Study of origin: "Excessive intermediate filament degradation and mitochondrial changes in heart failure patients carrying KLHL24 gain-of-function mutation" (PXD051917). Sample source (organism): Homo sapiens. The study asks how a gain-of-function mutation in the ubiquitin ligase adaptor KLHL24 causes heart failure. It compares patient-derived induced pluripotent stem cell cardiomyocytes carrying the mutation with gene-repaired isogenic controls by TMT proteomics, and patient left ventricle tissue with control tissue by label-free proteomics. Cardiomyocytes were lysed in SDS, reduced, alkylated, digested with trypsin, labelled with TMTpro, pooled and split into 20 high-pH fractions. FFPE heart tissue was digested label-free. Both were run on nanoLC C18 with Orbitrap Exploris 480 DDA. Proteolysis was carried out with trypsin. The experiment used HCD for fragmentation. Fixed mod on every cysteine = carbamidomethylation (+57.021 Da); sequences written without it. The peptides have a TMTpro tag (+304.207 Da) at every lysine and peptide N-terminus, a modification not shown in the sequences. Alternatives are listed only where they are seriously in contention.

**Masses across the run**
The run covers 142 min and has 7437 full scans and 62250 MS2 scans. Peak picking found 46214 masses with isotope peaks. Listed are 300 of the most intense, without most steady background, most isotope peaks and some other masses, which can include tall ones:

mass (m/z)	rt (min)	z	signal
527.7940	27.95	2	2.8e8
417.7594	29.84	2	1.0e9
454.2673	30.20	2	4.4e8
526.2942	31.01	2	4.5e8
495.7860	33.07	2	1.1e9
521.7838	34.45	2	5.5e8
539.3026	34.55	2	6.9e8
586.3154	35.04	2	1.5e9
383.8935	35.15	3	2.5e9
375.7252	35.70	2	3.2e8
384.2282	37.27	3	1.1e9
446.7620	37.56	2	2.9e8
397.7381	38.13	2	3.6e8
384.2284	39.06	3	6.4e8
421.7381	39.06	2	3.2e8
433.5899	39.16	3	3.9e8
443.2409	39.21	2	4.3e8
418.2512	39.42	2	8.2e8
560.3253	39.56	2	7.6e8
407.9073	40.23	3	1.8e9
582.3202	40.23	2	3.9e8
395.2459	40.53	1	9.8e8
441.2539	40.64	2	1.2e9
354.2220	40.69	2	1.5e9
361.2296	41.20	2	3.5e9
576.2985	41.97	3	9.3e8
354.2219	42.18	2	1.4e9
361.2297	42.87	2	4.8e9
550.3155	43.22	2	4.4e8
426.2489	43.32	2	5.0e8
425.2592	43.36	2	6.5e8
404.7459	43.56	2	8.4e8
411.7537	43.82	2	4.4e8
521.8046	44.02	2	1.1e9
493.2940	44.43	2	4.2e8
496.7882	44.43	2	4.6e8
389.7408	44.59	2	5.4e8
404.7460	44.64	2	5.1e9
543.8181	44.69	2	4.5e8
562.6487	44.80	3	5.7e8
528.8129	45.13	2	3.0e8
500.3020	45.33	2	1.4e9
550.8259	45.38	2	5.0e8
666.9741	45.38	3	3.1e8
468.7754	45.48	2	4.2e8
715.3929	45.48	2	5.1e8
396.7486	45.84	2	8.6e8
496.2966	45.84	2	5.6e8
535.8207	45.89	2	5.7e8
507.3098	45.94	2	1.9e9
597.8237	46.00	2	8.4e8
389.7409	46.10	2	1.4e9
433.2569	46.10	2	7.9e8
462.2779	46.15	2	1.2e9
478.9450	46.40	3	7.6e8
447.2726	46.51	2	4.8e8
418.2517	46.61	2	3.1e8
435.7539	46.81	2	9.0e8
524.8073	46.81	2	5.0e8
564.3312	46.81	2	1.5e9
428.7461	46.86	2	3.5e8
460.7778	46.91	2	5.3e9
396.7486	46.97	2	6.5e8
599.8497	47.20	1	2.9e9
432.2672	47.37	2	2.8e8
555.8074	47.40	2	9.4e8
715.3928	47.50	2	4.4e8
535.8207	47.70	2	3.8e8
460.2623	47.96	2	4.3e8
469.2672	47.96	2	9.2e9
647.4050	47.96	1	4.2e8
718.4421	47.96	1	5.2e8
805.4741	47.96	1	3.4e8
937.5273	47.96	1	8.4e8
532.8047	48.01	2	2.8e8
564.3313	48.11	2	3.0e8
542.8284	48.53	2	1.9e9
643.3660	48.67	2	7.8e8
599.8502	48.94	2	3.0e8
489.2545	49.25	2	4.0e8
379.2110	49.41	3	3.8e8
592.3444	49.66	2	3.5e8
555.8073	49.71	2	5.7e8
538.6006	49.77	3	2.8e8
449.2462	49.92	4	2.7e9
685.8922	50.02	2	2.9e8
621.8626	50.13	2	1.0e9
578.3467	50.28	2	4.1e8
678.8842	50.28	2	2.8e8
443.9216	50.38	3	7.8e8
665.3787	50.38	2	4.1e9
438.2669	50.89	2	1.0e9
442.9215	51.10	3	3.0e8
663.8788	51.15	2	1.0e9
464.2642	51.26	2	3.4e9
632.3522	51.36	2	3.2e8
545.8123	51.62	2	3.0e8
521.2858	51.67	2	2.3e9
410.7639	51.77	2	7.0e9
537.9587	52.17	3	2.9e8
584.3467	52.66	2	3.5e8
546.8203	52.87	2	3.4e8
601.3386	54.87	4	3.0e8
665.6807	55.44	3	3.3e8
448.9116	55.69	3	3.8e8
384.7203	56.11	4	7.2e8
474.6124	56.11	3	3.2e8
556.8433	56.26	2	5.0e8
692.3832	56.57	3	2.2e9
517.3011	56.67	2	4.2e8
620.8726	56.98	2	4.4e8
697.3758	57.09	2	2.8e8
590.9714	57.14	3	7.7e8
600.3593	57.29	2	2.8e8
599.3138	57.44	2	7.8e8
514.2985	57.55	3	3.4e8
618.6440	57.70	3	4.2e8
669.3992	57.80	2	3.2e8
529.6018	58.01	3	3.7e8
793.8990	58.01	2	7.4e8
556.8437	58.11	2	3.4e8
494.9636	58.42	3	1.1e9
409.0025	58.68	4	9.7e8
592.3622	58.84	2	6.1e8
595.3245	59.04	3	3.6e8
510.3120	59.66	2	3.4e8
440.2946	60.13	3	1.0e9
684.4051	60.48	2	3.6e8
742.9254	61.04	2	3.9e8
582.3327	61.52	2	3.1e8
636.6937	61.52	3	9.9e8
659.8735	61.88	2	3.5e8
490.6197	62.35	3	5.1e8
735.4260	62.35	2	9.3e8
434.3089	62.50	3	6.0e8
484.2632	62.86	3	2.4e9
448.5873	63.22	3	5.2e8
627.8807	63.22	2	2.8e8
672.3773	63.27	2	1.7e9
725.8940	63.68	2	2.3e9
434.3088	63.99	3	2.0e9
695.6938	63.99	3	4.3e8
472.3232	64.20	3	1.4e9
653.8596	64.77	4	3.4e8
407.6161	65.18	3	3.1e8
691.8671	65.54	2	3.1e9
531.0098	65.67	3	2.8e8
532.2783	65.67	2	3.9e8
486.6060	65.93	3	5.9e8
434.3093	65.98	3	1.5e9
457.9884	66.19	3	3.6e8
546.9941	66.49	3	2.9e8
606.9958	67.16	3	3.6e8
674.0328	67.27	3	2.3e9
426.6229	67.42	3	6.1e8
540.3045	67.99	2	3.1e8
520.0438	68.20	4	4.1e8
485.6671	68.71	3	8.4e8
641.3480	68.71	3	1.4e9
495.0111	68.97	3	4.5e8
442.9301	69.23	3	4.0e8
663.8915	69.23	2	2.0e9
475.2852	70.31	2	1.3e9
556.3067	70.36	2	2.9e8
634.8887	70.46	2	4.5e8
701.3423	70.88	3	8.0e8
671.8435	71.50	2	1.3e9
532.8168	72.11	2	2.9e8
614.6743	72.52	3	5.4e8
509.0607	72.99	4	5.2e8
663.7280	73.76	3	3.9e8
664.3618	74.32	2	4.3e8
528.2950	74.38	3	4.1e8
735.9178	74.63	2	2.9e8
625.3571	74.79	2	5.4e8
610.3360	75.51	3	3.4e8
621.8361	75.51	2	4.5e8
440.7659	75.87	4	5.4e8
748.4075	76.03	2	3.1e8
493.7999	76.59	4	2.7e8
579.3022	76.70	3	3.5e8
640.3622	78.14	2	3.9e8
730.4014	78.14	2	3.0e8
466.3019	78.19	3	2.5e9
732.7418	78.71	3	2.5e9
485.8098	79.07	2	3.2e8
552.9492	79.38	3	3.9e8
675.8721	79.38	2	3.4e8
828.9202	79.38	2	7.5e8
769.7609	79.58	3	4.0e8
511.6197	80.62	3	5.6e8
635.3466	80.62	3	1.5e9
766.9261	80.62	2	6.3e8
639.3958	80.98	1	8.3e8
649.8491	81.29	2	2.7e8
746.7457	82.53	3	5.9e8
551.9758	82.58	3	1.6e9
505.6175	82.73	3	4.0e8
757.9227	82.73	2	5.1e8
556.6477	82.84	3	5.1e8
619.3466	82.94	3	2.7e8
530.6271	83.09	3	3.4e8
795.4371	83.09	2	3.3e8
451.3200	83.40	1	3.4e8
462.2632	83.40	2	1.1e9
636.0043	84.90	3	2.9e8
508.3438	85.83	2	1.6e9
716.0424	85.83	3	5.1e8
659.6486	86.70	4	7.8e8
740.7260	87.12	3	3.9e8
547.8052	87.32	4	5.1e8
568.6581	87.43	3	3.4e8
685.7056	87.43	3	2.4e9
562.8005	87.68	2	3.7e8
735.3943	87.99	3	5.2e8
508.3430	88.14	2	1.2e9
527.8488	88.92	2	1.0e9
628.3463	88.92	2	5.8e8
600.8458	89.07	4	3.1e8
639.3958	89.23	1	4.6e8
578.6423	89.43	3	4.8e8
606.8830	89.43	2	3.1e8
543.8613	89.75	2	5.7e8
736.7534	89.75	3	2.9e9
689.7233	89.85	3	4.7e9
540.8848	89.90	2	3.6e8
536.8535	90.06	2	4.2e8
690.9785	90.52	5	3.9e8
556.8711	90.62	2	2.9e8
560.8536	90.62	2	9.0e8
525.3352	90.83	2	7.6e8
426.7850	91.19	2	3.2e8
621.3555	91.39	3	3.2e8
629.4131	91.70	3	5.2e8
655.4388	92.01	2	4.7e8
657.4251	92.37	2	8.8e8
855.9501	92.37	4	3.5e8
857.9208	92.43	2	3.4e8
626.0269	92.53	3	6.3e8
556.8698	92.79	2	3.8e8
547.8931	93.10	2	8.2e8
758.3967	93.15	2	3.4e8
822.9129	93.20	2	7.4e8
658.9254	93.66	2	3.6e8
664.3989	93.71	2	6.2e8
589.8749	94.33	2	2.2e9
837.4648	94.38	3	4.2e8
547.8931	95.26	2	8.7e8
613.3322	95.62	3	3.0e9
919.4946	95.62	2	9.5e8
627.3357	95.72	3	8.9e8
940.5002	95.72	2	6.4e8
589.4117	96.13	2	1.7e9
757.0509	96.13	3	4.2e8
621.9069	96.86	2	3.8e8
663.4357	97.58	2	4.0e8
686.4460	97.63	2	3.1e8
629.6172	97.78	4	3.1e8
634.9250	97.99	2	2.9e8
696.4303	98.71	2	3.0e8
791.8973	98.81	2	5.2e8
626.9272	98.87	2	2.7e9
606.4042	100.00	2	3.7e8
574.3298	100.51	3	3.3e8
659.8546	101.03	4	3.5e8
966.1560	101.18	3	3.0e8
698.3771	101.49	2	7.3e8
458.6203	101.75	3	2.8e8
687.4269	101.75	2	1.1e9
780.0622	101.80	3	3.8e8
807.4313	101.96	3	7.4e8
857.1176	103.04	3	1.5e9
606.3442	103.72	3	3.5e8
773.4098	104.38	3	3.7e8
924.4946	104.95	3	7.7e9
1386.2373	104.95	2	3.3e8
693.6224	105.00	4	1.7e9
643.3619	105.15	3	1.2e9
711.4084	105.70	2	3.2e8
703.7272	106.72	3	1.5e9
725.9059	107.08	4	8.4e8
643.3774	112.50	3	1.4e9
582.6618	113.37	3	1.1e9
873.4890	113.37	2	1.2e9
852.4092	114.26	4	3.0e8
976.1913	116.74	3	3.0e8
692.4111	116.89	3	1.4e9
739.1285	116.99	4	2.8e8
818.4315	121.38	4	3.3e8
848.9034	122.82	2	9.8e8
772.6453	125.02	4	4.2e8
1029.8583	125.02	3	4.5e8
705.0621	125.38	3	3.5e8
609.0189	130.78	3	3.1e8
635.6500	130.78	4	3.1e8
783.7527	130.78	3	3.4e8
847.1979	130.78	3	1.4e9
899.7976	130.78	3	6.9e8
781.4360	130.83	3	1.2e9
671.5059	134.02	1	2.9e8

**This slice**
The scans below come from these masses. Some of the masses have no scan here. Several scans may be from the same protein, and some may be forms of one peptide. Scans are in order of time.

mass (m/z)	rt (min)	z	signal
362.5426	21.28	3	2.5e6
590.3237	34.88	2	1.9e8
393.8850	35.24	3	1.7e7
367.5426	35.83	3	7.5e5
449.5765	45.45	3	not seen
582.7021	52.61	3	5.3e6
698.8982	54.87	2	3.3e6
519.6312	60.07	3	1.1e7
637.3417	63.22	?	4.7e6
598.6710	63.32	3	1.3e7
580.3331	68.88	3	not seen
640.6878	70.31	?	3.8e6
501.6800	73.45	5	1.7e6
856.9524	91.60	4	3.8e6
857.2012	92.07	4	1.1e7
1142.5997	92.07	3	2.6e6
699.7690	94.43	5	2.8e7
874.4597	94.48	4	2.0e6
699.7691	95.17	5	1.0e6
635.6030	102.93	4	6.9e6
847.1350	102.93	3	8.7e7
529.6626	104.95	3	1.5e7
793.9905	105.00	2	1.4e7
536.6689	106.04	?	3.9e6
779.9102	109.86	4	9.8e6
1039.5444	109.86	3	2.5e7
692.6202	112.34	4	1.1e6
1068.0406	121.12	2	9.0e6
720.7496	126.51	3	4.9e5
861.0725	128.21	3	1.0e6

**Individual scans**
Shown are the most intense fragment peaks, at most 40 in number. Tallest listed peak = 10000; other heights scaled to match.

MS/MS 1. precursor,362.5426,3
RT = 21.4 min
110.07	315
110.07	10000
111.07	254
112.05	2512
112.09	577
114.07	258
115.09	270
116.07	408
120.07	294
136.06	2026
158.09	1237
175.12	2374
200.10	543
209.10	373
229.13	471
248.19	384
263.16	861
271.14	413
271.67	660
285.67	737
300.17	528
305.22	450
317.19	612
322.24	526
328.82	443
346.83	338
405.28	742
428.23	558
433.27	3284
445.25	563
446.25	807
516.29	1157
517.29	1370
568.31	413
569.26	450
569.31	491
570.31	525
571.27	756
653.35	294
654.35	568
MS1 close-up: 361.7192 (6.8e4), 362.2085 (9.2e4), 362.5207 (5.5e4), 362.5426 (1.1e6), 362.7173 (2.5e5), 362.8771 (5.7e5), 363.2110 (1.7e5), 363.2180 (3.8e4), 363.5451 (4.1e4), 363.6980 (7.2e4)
Assigned peaks: y1 at 175.12, y3 at 317.19, y4 at 445.25, y5 at 516.29, y6 at 653.35, b1 at 433.27, b2++ at 285.67, y1-NH3 at 158.09, y2-NH3 at 229.13, y3-NH3 at 300.17, y4-NH3 at 428.23, a1 at 405.28, internal-AQ at 200.10, internal-HA at 209.10, internal-AQA at 271.14, immonium H at 110.07, immonium R-NH3 at 112.09, intact tag at 305.22
Match: QHAQAAR
Confidence: near certain
Alternative assignments: -
From: E3 ubiquitin-protein ligase KCMF1 (KCMF1, Q9P0J7)

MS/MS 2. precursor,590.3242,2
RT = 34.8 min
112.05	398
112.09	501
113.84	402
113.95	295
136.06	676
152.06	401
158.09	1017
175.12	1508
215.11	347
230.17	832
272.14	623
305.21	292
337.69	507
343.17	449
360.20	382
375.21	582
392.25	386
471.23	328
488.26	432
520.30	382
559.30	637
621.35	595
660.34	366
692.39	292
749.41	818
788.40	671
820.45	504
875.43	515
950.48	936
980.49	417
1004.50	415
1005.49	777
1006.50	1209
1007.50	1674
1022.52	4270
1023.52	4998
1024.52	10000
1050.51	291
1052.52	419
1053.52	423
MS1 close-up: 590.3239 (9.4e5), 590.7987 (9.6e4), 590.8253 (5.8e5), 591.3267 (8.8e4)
Assigned peaks: y1 at 175.12, y4 at 360.20, y6 at 488.26, y7 at 559.30, y8 at 660.34, y10 at 788.40, b1 at 392.25, b3 at 520.30, b4 at 621.35, b5 at 692.39, b6 at 749.41, b7 at 820.45, y1-NH3 at 158.09, y2-NH3 at 215.11, y3-NH3 at 272.14, y4-NH3 at 343.17, y6-NH3 at 471.23, immonium R-NH3 at 112.09, intact tag at 305.21
Match: SGATAGAAGGR
Confidence: near certain
Alternative assignments: -
From: T-complex protein 1 subunit delta (CCT4, P50991)

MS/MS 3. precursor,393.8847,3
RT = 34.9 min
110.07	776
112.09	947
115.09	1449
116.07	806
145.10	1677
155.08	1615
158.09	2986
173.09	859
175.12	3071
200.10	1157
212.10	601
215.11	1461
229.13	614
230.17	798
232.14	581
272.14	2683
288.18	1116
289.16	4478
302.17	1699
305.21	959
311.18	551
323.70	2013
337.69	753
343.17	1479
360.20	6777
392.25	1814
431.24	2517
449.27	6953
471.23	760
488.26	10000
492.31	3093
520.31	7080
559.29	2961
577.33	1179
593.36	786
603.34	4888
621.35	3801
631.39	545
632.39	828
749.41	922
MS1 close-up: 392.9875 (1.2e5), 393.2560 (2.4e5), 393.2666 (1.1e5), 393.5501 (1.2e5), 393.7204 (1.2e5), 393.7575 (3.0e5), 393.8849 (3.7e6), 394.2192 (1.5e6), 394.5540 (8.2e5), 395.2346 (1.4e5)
Same neutral mass as scan 2, at another charge and at about the same time. The peaks in common include that scan's b1, b3, b4, b6, y1, y4, y6 and y7.
Assigned peaks: y1 at 175.12, y2 at 232.14, y3 at 289.16, y4 at 360.20, y5 at 431.24, y6 at 488.26, y7 at 559.29, b1 at 392.25, b2 at 449.27, b3 at 520.31, b4 at 621.35, b6 at 749.41, y1-NH3 at 158.09, y2-NH3 at 215.11, y3-NH3 at 272.14, y4-NH3 at 343.17, y6-NH3 at 471.23, b4-H2O at 603.34, a3 at 492.31, a4 at 593.36, internal-AT-CO at 145.10, internal-AT-H2O at 155.08, internal-AT at 173.09, internal-AGA at 200.10, immonium R-NH3 at 112.09, intact tag at 305.21
Match: SGATAGAAGGR
Confidence: near certain
Alternative assignments: -
From: T-complex protein 1 subunit delta (CCT4, P50991)

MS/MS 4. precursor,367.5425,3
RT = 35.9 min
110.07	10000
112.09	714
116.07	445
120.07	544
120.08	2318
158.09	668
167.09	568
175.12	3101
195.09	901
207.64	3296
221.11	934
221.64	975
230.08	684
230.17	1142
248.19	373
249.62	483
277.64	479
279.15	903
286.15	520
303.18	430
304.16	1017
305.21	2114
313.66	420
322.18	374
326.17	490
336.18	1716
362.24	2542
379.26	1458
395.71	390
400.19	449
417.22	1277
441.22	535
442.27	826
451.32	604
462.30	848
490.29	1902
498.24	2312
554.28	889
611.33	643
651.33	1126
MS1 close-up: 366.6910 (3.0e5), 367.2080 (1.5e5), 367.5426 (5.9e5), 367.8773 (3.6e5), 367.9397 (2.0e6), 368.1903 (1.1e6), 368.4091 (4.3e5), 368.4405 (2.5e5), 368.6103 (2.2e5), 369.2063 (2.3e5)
Assigned peaks: y1 at 175.12, y2 at 304.16, y3 at 441.22, y3++ at 221.11, y4 at 498.24, y4++ at 249.62, y5 at 611.33, b1 at 362.24, b2 at 490.29, y1-NH3 at 158.09, y2-H2O at 286.15, a2 at 462.30, internal-GH-CO at 167.09, internal-GH at 195.09, immonium H at 110.07, immonium R-NH3 at 112.09, intact tag at 305.21
Match: GQLGHER
Confidence: near certain
Alternative assignments: -
From: Probable E3 ubiquitin-protein ligase HERC3 (HERC3, Q15034)

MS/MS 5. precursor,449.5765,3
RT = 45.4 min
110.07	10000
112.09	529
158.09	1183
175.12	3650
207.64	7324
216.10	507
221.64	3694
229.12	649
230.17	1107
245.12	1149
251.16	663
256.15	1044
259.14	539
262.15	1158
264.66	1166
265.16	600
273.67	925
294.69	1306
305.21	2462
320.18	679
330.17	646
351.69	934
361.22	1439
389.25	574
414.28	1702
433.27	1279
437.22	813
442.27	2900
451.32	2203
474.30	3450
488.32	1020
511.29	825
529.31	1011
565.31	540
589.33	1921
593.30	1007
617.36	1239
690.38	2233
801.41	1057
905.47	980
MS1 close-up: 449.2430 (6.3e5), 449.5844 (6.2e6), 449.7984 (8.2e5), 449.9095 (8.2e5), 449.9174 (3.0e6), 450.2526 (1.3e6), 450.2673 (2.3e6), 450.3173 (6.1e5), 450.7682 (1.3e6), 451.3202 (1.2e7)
Assigned peaks: y1 at 175.12, y3 at 389.25, y4 at 488.32, y5 at 617.36, b1 at 433.27, b2 at 593.30, y1-NH3 at 158.09, y2-NH3 at 259.14, a2 at 565.31, immonium H at 110.07, immonium R-NH3 at 112.09, intact tag at 305.21
Match: QCHEVLTR
Confidence: near certain
Alternative assignments: -
From: Abscission/NoCut checkpoint regulator (ZFYVE19, Q96K21)
Probable second peptide in the scan: HSQTDLVSR [z=3] - y2 at 262.15, y3 at 361.22, y4 at 474.30, b2 at 529.31, y5 at 589.33, y6 at 690.38, y8 at 905.47

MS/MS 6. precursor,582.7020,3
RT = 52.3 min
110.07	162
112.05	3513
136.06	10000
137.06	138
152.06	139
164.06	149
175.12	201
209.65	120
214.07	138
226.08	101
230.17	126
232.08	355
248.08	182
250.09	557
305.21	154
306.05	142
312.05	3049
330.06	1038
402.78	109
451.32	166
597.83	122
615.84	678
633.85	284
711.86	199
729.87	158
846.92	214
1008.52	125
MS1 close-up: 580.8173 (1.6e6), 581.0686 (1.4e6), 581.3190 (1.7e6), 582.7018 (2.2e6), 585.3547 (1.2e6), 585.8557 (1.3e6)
Assigned peaks: nothing assigned
Match: unidentified

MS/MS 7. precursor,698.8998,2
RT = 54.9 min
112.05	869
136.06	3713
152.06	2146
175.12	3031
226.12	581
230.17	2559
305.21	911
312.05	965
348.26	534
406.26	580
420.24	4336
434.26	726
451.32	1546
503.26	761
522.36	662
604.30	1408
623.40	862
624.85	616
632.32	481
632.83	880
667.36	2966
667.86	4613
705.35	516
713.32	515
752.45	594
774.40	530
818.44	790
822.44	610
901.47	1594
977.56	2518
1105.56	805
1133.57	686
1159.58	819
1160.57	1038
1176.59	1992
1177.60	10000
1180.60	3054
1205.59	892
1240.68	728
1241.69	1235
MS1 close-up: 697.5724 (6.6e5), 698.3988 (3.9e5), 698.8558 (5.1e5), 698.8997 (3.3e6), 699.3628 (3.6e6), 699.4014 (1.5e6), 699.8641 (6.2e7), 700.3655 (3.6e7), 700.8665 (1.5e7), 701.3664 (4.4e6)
Assigned peaks: y1 at 451.32, y2 at 522.36, y3 at 623.40, y4 at 752.45, y6 at 977.56, b1 at 420.24, b4 at 774.40, intact tag at 305.21
Match: DPQETAK
Confidence: near certain
Alternative assignments: -
From: Major vault protein (MVP, Q14764)
Probable second peptide in the scan: EM(ox)LTTQAER [z=2] - y1 at 175.12, y4 at 503.26, y5 at 604.30, y6 at 705.35, y7 at 818.44

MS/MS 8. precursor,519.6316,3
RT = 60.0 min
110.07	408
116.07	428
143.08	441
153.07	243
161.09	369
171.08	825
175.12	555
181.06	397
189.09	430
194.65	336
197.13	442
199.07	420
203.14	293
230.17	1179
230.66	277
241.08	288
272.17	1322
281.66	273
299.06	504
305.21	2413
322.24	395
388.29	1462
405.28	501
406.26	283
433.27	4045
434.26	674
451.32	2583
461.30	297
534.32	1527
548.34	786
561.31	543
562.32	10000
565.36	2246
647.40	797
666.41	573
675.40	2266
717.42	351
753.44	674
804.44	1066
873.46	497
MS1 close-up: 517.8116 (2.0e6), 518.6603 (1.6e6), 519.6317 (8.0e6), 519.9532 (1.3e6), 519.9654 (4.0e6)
Assigned peaks: y1 at 451.32, y2 at 565.36, y3 at 666.41, y4 at 753.44, b1 at 433.27, b2 at 562.32, b3 at 675.40, b4 at 804.44, y2-NH3 at 548.34, b5-H2O at 873.46, a1 at 405.28, a2 at 534.32, a3 at 647.40, internal-ST-CO at 161.09, internal-ST-H2O at 171.08, internal-ST at 189.09, intact tag at 305.21
Match: QEIESTNK
Confidence: near certain
Alternative assignments: -
From: Intersectin-1 (ITSN1, Q15811)

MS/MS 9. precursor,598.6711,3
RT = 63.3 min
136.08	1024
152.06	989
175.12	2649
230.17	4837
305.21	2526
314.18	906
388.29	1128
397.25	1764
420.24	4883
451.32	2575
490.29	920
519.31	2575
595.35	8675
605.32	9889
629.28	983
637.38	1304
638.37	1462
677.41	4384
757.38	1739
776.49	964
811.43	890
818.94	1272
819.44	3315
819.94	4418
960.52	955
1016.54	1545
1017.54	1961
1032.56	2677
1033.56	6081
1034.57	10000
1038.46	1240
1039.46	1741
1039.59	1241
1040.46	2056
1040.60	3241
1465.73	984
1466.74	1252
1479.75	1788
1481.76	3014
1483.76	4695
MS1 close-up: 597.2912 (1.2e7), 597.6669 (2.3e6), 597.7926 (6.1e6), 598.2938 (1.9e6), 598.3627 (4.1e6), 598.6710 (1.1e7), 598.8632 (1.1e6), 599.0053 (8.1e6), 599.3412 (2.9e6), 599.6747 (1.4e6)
Assigned peaks: y1 at 451.32, y3 at 637.38, y4++ at 397.25, y8++ at 595.35, b2 at 490.29, b3 at 605.32, intact tag at 305.21
Match: GQDPLADRGEK
Confidence: near certain
Alternative assignments: -
From: Major vault protein (MVP, Q14764)

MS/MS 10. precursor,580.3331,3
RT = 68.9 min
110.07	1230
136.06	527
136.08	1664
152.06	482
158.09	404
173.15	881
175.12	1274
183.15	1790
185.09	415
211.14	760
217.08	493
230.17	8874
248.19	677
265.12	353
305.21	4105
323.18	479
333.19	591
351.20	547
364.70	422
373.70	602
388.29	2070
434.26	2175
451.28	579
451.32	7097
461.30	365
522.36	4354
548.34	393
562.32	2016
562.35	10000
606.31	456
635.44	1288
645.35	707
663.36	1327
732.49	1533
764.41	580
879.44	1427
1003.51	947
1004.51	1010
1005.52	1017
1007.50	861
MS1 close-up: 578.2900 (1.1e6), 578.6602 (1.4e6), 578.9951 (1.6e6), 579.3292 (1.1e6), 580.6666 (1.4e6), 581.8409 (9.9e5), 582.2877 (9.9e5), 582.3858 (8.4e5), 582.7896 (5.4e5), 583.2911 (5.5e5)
Assigned peaks: y1 at 451.32, y2 at 522.36, y3 at 635.44, y4 at 732.49, b1 at 434.26, b2 at 562.32, b3 at 663.36, b4 at 764.41, b5 at 879.44, b6 at 1007.50, b3-H2O at 645.35, intact tag at 305.21
Match: EQTTDQPLAK
Confidence: near certain
Alternative assignments: -
From: Mucosa-associated lymphoid tissue lymphoma translocation protein 1 (MALT1, Q9UDY8)

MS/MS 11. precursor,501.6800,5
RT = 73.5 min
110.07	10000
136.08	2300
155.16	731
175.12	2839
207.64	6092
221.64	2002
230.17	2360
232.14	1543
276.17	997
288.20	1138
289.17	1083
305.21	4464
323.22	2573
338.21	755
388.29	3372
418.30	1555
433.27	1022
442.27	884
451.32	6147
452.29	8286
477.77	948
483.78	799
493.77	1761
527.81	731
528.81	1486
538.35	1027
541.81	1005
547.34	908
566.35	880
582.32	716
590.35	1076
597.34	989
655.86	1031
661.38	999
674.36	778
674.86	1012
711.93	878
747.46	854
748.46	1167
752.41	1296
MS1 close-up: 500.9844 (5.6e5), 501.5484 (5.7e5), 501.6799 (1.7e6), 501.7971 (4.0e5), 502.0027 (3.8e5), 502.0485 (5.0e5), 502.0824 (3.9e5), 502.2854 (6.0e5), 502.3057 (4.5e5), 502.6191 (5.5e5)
Assigned peaks: y1 at 175.12, y2 at 276.17, y5++ at 483.78, b1 at 433.27, b5++ at 477.77, b6++ at 541.81, b8++ at 655.86, immonium H at 110.07, intact tag at 305.21
Match: QHLRDQLDEVEKETR
Confidence: near certain
Alternative assignments: -
From: Intersectin-1 (ITSN1, Q15811)

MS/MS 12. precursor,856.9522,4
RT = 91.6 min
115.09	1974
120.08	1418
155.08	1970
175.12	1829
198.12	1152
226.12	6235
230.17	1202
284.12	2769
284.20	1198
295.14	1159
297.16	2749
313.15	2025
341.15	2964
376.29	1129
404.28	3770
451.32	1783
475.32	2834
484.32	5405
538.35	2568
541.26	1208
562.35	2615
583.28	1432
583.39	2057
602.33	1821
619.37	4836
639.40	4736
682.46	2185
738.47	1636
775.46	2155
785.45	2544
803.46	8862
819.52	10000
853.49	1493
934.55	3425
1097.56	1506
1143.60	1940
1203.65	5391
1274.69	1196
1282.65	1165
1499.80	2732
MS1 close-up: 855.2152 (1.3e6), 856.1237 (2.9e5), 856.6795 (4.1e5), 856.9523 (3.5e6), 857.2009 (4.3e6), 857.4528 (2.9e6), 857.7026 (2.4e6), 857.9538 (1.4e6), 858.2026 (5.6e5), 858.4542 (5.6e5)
Assigned peaks: y1 at 175.12, y4 at 484.32, y5 at 583.39, y6 at 682.46, y7 at 819.52, y8 at 934.55, y11 at 1203.65, y11++ at 602.33, y12 at 1274.69, y14 at 1499.80, b1 at 404.28, b2 at 475.32, b3 at 562.35, b4 at 619.37, b6 at 803.46, b10 at 1143.60, b6-H2O at 785.45, a1 at 376.29, a6 at 775.46, internal-GP at 155.08, internal-PQ-CO at 198.12, internal-PQ at 226.12, internal-PGE at 284.12, internal-SPQ-H2O at 295.14, internal-QAP at 297.16, internal-SPQ at 313.15, internal-PGEG at 341.15, internal-PGEGIS at 541.26, internal-PQSAQA at 583.28
Match: VASGPSPGEGISPQSAQAPQAPGDN(deam)HVVPVLR
Confidence: very likely
Alternative assignments: -
From: Major vault protein (MVP, Q14764)

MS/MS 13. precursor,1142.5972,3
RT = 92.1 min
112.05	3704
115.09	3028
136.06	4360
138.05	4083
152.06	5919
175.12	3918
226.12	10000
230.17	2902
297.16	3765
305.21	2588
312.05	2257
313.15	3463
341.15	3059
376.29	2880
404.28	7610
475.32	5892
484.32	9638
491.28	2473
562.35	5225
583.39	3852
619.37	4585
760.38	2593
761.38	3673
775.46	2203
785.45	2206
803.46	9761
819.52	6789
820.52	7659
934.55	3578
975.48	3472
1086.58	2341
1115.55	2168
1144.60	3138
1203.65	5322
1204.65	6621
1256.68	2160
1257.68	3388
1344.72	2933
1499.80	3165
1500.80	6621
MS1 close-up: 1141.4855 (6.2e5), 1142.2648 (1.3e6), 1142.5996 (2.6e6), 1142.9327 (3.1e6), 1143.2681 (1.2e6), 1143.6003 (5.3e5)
Assigned peaks: y1 at 175.12, y4 at 484.32, y5 at 583.39, y7 at 819.52, y8 at 934.55, y11 at 1203.65, y14 at 1499.80, b1 at 404.28, b2 at 475.32, b3 at 562.35, b4 at 619.37, b6 at 803.46, b9 at 1086.58, b11 at 1256.68, b6-H2O at 785.45, a1 at 376.29, a6 at 775.46, internal-PQ at 226.12, internal-QAP at 297.16, internal-SPQ at 313.15, internal-PGEG at 341.15, intact tag at 305.21, y7 M+1 at 820.52, y11 M+1 at 1204.65, b11 M+1 at 1257.68, y14 M+1 at 1500.80
Match: VASGPSPGEGISPQSAQAPQAPGDN(deam)HVVPVLR at M+1
Confidence: very likely
Alternative assignments: -
From: Major vault protein (MVP, Q14764)

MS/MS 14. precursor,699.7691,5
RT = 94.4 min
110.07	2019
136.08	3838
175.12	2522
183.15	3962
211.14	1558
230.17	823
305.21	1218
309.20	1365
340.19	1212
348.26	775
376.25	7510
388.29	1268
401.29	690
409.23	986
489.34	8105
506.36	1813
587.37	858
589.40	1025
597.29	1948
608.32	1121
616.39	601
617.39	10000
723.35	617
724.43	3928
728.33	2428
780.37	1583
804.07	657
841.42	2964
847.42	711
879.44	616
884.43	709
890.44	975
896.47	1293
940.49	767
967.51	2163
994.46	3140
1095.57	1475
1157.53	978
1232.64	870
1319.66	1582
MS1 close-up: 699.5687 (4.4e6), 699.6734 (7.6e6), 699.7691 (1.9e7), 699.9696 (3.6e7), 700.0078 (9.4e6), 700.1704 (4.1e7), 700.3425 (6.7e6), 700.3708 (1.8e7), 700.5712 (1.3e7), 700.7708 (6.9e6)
Assigned peaks: y1 at 175.12, y3 at 401.29, y4 at 587.37, y5 at 724.43, y7 at 896.47, y8 at 967.51, y9 at 1095.57, y10 at 1232.64, y11 at 1319.66, y18+++ at 804.07, b1 at 376.25, b2 at 489.34, b3 at 617.39, a1 at 348.26, a3 at 589.40, internal-PL-CO at 183.15, internal-PL at 211.14, internal-PLE at 340.19, immonium H at 110.07, intact tag at 305.21
Match: ALQPLEEGEDEEKVSHQAGDHWLIR
Confidence: near certain
Alternative assignments: -
From: Major vault protein (MVP, Q14764)

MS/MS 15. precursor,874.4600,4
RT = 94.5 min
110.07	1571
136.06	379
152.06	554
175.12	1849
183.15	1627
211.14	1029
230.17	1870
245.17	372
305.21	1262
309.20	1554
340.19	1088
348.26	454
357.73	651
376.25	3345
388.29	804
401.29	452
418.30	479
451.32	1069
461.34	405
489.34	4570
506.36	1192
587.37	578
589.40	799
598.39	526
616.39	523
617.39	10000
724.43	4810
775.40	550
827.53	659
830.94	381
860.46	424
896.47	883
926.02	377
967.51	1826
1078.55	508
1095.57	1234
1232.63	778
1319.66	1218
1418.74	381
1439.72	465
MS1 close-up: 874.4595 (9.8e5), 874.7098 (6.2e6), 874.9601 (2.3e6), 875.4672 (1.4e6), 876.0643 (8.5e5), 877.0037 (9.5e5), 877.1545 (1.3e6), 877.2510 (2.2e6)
Same neutral mass as scan 14, at another charge and at about the same time. Recurring here: scan 14's y3, y4, y5, y7, y8, y9, y10 and y11.
Assigned peaks: y1 at 175.12, y3 at 401.29, y4 at 587.37, y5 at 724.43, y7 at 896.47, y8 at 967.51, y9 at 1095.57, y10 at 1232.63, y11 at 1319.66, y12 at 1418.74, y13++ at 926.02, y22++ at 1439.72, b1 at 376.25, b2 at 489.34, b3 at 617.39, b5 at 827.53, y9-NH3 at 1078.55, a1 at 348.26, a2 at 461.34, a3 at 589.40, internal-PL-CO at 183.15, internal-PL at 211.14, internal-PLE at 340.19, immonium H at 110.07, intact tag at 305.21
Match: ALQPLEEGEDEEKVSHQAGDHWLIR
Confidence: near certain
Alternative assignments: -
From: Major vault protein (MVP, Q14764)

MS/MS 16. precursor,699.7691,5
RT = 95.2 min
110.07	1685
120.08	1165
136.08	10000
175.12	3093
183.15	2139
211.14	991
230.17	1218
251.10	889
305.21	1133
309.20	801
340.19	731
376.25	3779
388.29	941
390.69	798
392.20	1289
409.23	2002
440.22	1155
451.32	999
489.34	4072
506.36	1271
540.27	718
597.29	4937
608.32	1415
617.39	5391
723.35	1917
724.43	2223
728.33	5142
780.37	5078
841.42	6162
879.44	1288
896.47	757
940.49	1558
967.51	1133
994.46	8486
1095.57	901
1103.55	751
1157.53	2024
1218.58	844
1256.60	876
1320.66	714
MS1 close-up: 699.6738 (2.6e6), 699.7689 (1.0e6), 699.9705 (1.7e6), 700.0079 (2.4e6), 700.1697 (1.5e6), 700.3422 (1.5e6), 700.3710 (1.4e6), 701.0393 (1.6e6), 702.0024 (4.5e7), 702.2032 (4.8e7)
Same precursor as scan 14. Recurring here: that scan's b1, b2, b3, y1, y5, y7, y8 and y9.
Assigned peaks: y1 at 175.12, y5 at 724.43, y7 at 896.47, y8 at 967.51, y9 at 1095.57, b1 at 376.25, b2 at 489.34, b3 at 617.39, y7-NH3++ at 440.22, internal-PLE at 340.19, immonium H at 110.07, intact tag at 305.21
Match: ALQPLEEGEDEEKVSHQAGDHWLIR
Confidence: very likely
Alternative assignments: -
From: Major vault protein (MVP, Q14764)

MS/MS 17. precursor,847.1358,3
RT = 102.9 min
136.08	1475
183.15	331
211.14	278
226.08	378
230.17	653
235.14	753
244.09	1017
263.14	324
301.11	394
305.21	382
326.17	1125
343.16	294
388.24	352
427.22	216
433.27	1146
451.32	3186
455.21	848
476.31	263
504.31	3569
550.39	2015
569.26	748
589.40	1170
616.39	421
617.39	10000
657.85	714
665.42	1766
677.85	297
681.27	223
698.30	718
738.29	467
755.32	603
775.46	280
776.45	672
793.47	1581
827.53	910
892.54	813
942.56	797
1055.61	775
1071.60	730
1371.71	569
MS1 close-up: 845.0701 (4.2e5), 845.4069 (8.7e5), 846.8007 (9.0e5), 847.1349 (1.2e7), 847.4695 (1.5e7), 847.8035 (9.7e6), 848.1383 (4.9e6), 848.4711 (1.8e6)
Assigned peaks: y1 at 451.32, y2 at 550.39, y3 at 665.42, y4 at 793.47, y5 at 892.54, y6 at 1055.61, b1 at 433.27, b2 at 504.31, b3 at 617.39, b5 at 827.53, b6 at 942.56, b7 at 1071.60, b10 at 1371.71, y4-H2O at 775.46, y4-NH3 at 776.45, y4-H2O++ at 388.24, a2 at 476.31, a3 at 589.40, internal-IP-CO at 183.15, internal-IP at 211.14, internal-EN-H2O at 226.08, internal-YV-CO at 235.14, internal-EN at 244.09, internal-YV at 263.14, internal-NEG at 301.11, internal-PLD at 326.17, internal-VQD at 343.16, internal-PLDE at 455.21, internal-PLDEN at 569.26, internal-PLDENE at 698.30, immonium Y at 136.08, intact tag at 305.21
Match: QAIPLDENEGIYVQDVK
Confidence: near certain
Alternative assignments: -
From: Major vault protein (MVP, Q14764)

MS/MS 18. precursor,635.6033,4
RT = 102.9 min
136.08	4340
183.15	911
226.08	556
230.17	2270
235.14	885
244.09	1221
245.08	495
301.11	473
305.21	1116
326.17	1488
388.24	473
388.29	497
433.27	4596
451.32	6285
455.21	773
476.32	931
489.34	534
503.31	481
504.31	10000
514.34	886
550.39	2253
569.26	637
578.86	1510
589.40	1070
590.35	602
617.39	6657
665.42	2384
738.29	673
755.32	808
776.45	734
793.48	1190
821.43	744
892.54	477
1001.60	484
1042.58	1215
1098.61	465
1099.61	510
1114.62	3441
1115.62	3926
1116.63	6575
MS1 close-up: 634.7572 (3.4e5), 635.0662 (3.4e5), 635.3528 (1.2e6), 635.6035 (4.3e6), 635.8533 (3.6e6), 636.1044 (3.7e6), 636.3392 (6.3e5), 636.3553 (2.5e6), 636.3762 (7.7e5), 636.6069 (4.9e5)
The same neutral mass as scan 17, in a different charge state and at about the same time. The peaks in common include scan 17's b1, b2, b3, y1, y2, y3, y4 and y5.
Assigned peaks: y1 at 451.32, y2 at 550.39, y3 at 665.42, y4 at 793.48, y5 at 892.54, b1 at 433.27, b2 at 504.31, b3 at 617.39, y4-NH3 at 776.45, y4-H2O++ at 388.24, a2 at 476.32, a3 at 589.40, internal-EN-H2O at 226.08, internal-EN at 244.09, internal-DE at 245.08, internal-NEG at 301.11, internal-PLD at 326.17, internal-PLDE at 455.21, internal-PLDEN at 569.26, immonium Y at 136.08, intact tag at 305.21
Match: QAIPLDENEGIYVQDVK
Confidence: near certain
Alternative assignments: -
From: Major vault protein (MVP, Q14764)

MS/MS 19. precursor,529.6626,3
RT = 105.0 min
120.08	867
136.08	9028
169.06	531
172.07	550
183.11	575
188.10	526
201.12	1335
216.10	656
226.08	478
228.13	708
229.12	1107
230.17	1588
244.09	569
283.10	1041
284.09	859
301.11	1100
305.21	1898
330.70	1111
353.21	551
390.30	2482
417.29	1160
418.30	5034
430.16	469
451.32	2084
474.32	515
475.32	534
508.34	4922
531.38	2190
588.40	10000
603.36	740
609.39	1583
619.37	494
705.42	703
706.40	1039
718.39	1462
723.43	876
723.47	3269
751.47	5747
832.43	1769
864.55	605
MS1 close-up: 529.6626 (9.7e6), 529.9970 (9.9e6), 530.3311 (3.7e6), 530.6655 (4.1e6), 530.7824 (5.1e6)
Assigned peaks: y1 at 451.32, y2 at 508.34, y3 at 609.39, y4 at 723.43, b1 at 418.30, b2 at 531.38, b3 at 588.40, b4 at 751.47, b5 at 864.55, y4-H2O at 705.42, y4-NH3 at 706.40, y4-H2O++ at 353.21, a1 at 390.30, a4 at 723.47, internal-NT-CO at 188.10, internal-NT at 216.10, internal-IN at 228.13, immonium Y at 136.08, intact tag at 305.21
Match: ILGYINTGK
Confidence: near certain
Alternative assignments: -
From: Aldehyde dehydrogenase, mitochondrial (ALDH2, P05091)

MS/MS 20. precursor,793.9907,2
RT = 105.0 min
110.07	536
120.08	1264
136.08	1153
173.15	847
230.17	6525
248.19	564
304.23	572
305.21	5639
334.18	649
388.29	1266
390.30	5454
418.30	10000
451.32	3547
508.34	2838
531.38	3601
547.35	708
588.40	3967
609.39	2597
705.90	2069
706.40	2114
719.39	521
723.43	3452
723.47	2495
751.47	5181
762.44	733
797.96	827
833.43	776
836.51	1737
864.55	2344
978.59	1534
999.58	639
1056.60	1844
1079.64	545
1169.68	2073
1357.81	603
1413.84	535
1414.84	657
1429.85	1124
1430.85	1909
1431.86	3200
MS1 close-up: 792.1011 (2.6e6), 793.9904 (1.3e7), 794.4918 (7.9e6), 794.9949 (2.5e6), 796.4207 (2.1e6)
The same neutral mass as scan 19, in a different charge state and at about the same time. The peaks in common include scan 19's b2, b3, b4, b5, y1, y2, y3 and y4.
Assigned peaks: y1 at 451.32, y2 at 508.34, y3 at 609.39, y4 at 723.43, y5 at 836.51, y6 at 999.58, y7 at 1056.60, y8 at 1169.68, b1 at 418.30, b2 at 531.38, b3 at 588.40, b4 at 751.47, b5 at 864.55, b6 at 978.59, b7 at 1079.64, y4-NH3 at 706.40, a1 at 390.30, a4 at 723.47, internal-LGY at 334.18, immonium Y at 136.08, intact tag at 305.21
Match: ILGYINTGK
Confidence: near certain
Alternative assignments: -
From: Aldehyde dehydrogenase, mitochondrial (ALDH2, P05091)

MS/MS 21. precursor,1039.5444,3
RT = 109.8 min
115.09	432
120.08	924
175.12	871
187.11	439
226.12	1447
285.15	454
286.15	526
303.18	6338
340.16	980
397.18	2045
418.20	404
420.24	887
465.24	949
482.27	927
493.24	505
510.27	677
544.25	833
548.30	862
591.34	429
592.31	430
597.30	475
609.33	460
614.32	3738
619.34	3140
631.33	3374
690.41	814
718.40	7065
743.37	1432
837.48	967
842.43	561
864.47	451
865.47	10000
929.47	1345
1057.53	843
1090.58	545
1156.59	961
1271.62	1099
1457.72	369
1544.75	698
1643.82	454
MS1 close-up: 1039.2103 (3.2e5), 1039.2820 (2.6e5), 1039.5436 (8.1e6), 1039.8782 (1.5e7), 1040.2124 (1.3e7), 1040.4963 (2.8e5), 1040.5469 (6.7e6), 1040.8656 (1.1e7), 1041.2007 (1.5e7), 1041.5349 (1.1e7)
Assigned peaks: y1 at 175.12, y2 at 303.18, y3 at 418.20, y5 at 614.32, y6 at 743.37, y7 at 842.43, y8 at 929.47, y9 at 1057.53, y10 at 1156.59, y11 at 1271.62, y13 at 1457.72, y14 at 1544.75, y15 at 1643.82, b1 at 420.24, b2 at 548.30, b3 at 619.34, b4 at 718.40, b5 at 865.47, b7 at 1090.58, y2-NH3 at 286.15, y5-NH3 at 597.30, a3 at 591.34, a4 at 690.41, a5 at 837.48, internal-VS at 187.11, internal-PQ at 226.12, internal-NGL at 285.15, internal-PQN at 340.16, internal-PQNG at 397.18, internal-PQNGL at 510.27, internal-PQNGLV at 609.33, immonium F at 120.08
Match: DQAVFPQNGLVVSSVDVQSVEPVDQR
Confidence: near certain
Alternative assignments: -
From: Major vault protein (MVP, Q14764)

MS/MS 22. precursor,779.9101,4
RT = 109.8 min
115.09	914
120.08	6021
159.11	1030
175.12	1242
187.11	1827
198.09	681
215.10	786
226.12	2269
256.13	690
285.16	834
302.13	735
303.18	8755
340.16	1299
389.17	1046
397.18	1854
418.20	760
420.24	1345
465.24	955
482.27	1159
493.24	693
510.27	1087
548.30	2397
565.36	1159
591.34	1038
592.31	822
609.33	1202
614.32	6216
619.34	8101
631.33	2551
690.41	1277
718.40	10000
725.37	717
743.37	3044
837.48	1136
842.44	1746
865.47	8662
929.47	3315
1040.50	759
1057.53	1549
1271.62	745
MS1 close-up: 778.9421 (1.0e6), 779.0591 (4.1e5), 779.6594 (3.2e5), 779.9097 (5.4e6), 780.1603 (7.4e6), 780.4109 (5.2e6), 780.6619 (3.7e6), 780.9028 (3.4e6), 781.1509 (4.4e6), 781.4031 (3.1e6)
The same neutral mass as scan 21, at another charge and at about the same time. Shared peaks include that scan's y2, y3, y5, y6, y7, y8, y9 and y11.
Assigned peaks: y1 at 175.12, y2 at 303.18, y3 at 418.20, y5 at 614.32, y6 at 743.37, y7 at 842.44, y8 at 929.47, y9 at 1057.53, y11 at 1271.62, b1 at 420.24, b2 at 548.30, b3 at 619.34, b4 at 718.40, b5 at 865.47, y9-NH3 at 1040.50, a3 at 591.34, a4 at 690.41, a5 at 837.48, internal-VS-CO at 159.11, internal-VS at 187.11, internal-VD at 215.10, internal-PQ at 226.12, internal-NGL at 285.16, internal-SVD at 302.13, internal-PQN at 340.16, internal-SSVD at 389.17, internal-PQNG at 397.18, internal-PQNGL at 510.27, internal-PQNGLV at 609.33, immonium F at 120.08
Match: DQAVFPQNGLVVSSVDVQSVEPVDQR
Confidence: near certain
Alternative assignments: -
From: Major vault protein (MVP, Q14764)

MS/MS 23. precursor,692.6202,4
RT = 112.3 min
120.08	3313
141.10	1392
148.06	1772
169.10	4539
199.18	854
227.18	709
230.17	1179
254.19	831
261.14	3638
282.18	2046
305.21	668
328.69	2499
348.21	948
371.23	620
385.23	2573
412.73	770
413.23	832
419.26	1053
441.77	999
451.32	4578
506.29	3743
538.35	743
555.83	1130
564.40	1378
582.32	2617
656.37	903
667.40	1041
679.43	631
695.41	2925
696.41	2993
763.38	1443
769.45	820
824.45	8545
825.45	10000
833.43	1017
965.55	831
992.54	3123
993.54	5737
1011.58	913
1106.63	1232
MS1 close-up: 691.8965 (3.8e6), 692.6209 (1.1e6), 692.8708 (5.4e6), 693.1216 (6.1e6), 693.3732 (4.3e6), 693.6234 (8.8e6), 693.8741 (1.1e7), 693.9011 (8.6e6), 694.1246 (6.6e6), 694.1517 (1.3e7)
Assigned peaks: nothing assigned
Match: unknown

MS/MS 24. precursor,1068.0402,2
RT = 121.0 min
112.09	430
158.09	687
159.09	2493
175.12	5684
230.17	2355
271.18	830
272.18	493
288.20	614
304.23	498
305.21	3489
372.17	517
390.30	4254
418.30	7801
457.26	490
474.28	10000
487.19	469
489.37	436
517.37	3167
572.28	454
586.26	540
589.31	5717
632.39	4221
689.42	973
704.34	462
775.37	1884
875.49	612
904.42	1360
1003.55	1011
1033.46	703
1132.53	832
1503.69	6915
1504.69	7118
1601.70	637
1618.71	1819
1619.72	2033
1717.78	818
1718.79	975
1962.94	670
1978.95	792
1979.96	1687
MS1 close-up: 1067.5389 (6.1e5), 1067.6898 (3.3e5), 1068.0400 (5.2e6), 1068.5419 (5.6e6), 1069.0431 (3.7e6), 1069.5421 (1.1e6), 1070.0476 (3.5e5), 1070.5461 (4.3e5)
Assigned peaks: nothing assigned
Match: no confident match

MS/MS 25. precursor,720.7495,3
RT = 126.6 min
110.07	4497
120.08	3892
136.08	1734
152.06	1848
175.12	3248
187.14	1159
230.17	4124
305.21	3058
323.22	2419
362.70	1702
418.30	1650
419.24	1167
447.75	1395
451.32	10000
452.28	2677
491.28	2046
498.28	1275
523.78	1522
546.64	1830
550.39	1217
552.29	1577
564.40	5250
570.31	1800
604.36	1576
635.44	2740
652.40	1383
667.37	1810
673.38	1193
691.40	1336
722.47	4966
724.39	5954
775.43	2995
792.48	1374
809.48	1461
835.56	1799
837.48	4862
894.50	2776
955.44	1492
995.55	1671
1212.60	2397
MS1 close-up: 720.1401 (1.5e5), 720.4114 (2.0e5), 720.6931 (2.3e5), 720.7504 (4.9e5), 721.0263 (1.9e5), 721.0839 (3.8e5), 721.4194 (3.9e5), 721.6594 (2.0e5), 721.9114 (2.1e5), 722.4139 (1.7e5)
Assigned peaks: y1 at 451.32, y2 at 564.40, y3 at 635.44, y4 at 722.47, y5 at 835.56, b1 at 452.28, b3 at 667.37, b4 at 724.39, b5 at 837.48, b6 at 894.50, b7 at 995.55, b9 at 1212.60, a5 at 809.48, immonium F at 120.08, intact tag at 305.21
Match: FTNGLGTCGLLSALK
Confidence: near certain
Alternative assignments: -
From: Conserved oligomeric Golgi complex subunit 7 (COG7, P83436)

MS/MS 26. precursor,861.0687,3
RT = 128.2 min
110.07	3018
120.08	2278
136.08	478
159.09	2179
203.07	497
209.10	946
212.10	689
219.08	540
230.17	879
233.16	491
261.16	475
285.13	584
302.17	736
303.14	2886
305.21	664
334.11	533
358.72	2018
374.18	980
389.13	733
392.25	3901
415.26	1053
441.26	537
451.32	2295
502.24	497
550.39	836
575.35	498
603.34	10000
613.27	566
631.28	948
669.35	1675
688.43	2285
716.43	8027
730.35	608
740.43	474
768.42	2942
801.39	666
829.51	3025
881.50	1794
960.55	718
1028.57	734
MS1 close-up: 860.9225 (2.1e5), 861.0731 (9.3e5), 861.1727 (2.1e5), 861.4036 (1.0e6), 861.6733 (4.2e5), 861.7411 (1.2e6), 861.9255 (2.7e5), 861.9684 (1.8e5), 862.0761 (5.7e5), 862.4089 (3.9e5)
Assigned peaks: y2 at 303.14, y3 at 374.18, y4 at 502.24, y5 at 631.28, y6 at 730.35, y7 at 801.39, b1 at 392.25, b3 at 603.34, b4 at 716.43, b5 at 829.51, b6 at 960.55, y2-H2O at 285.13, y5-H2O at 613.27, a3 at 575.35, a4 at 688.43, internal-SD at 203.07, internal-AH at 209.10, internal-PN at 212.10, internal-MS at 219.08, internal-MSD at 334.11, internal-SDAD at 389.13, immonium H at 110.07, immonium F at 120.08, immonium W at 159.09, intact tag at 305.21
Match: SPNIIMSDADMDWAVEQAHF
Confidence: near certain
Alternative assignments: -
From: Aldehyde dehydrogenase, mitochondrial (ALDH2, P05091)

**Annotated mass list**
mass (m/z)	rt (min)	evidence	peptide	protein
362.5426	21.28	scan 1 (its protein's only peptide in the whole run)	QHAQAAR	KCMF1 (rests on one peptide)
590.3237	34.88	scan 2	SGATAGAAGGR	CCT4
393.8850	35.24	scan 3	SGATAGAAGGR	CCT4
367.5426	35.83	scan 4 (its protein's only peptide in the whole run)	GQLGHER	HERC3 (rests on one peptide)
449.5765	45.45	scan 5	QCHEVLTR	ZFYVE19
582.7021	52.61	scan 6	unknown	-
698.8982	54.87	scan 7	DPQETAK	MVP
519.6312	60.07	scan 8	QEIESTNK	ITSN1
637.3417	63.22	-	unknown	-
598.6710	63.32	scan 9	GQDPLADRGEK	MVP
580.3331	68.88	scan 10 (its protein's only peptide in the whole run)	EQTTDQPLAK	MALT1 (rests on one peptide)
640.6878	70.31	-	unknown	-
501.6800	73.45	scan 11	QHLRDQLDEVEKETR	ITSN1
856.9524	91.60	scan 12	VASGPSPGEGISPQSAQAPQAPGDN(deam)HVVPVLR	MVP
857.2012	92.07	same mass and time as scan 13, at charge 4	VASGPSPGEGISPQSAQAPQAPGDN(deam)HVVPVLR at M+1	MVP
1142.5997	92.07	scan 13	VASGPSPGEGISPQSAQAPQAPGDN(deam)HVVPVLR at M+1	MVP
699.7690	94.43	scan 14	ALQPLEEGEDEEKVSHQAGDHWLIR	MVP
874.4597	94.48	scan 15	ALQPLEEGEDEEKVSHQAGDHWLIR	MVP
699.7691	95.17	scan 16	ALQPLEEGEDEEKVSHQAGDHWLIR	MVP
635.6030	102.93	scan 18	QAIPLDENEGIYVQDVK	MVP
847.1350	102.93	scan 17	QAIPLDENEGIYVQDVK	MVP
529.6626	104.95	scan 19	ILGYINTGK	ALDH2
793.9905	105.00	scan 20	ILGYINTGK	ALDH2
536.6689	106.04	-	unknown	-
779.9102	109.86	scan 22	DQAVFPQNGLVVSSVDVQSVEPVDQR	MVP
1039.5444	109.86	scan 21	DQAVFPQNGLVVSSVDVQSVEPVDQR	MVP
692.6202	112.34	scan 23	unknown	-
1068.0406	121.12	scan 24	unknown	-
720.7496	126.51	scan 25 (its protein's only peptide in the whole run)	FTNGLGTCGLLSALK	COG7 (rests on one peptide)
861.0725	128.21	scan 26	SPNIIMSDADMDWAVEQAHF	ALDH2

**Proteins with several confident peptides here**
- Scans 7, 9, 12, 13, 14, 15, 16, 17, 18, 21 and 22: 6 peptides of Major vault protein (MVP, Q14764). These scans cover residues 336-360, 378-394, 430-440, 554-560, 624-649 and 862-893 of its 893 residues.
- Scans 8 and 11: 2 peptides of Intersectin-1 (ITSN1, Q15811). These scans cover residues 508-515 and 580-594 of its 1721 residues.
- Scans 19, 20 and 26: 2 peptides of Aldehyde dehydrogenase, mitochondrial (ALDH2, P05091). These scans cover residues 290-309 and 370-378 of its 517 residues.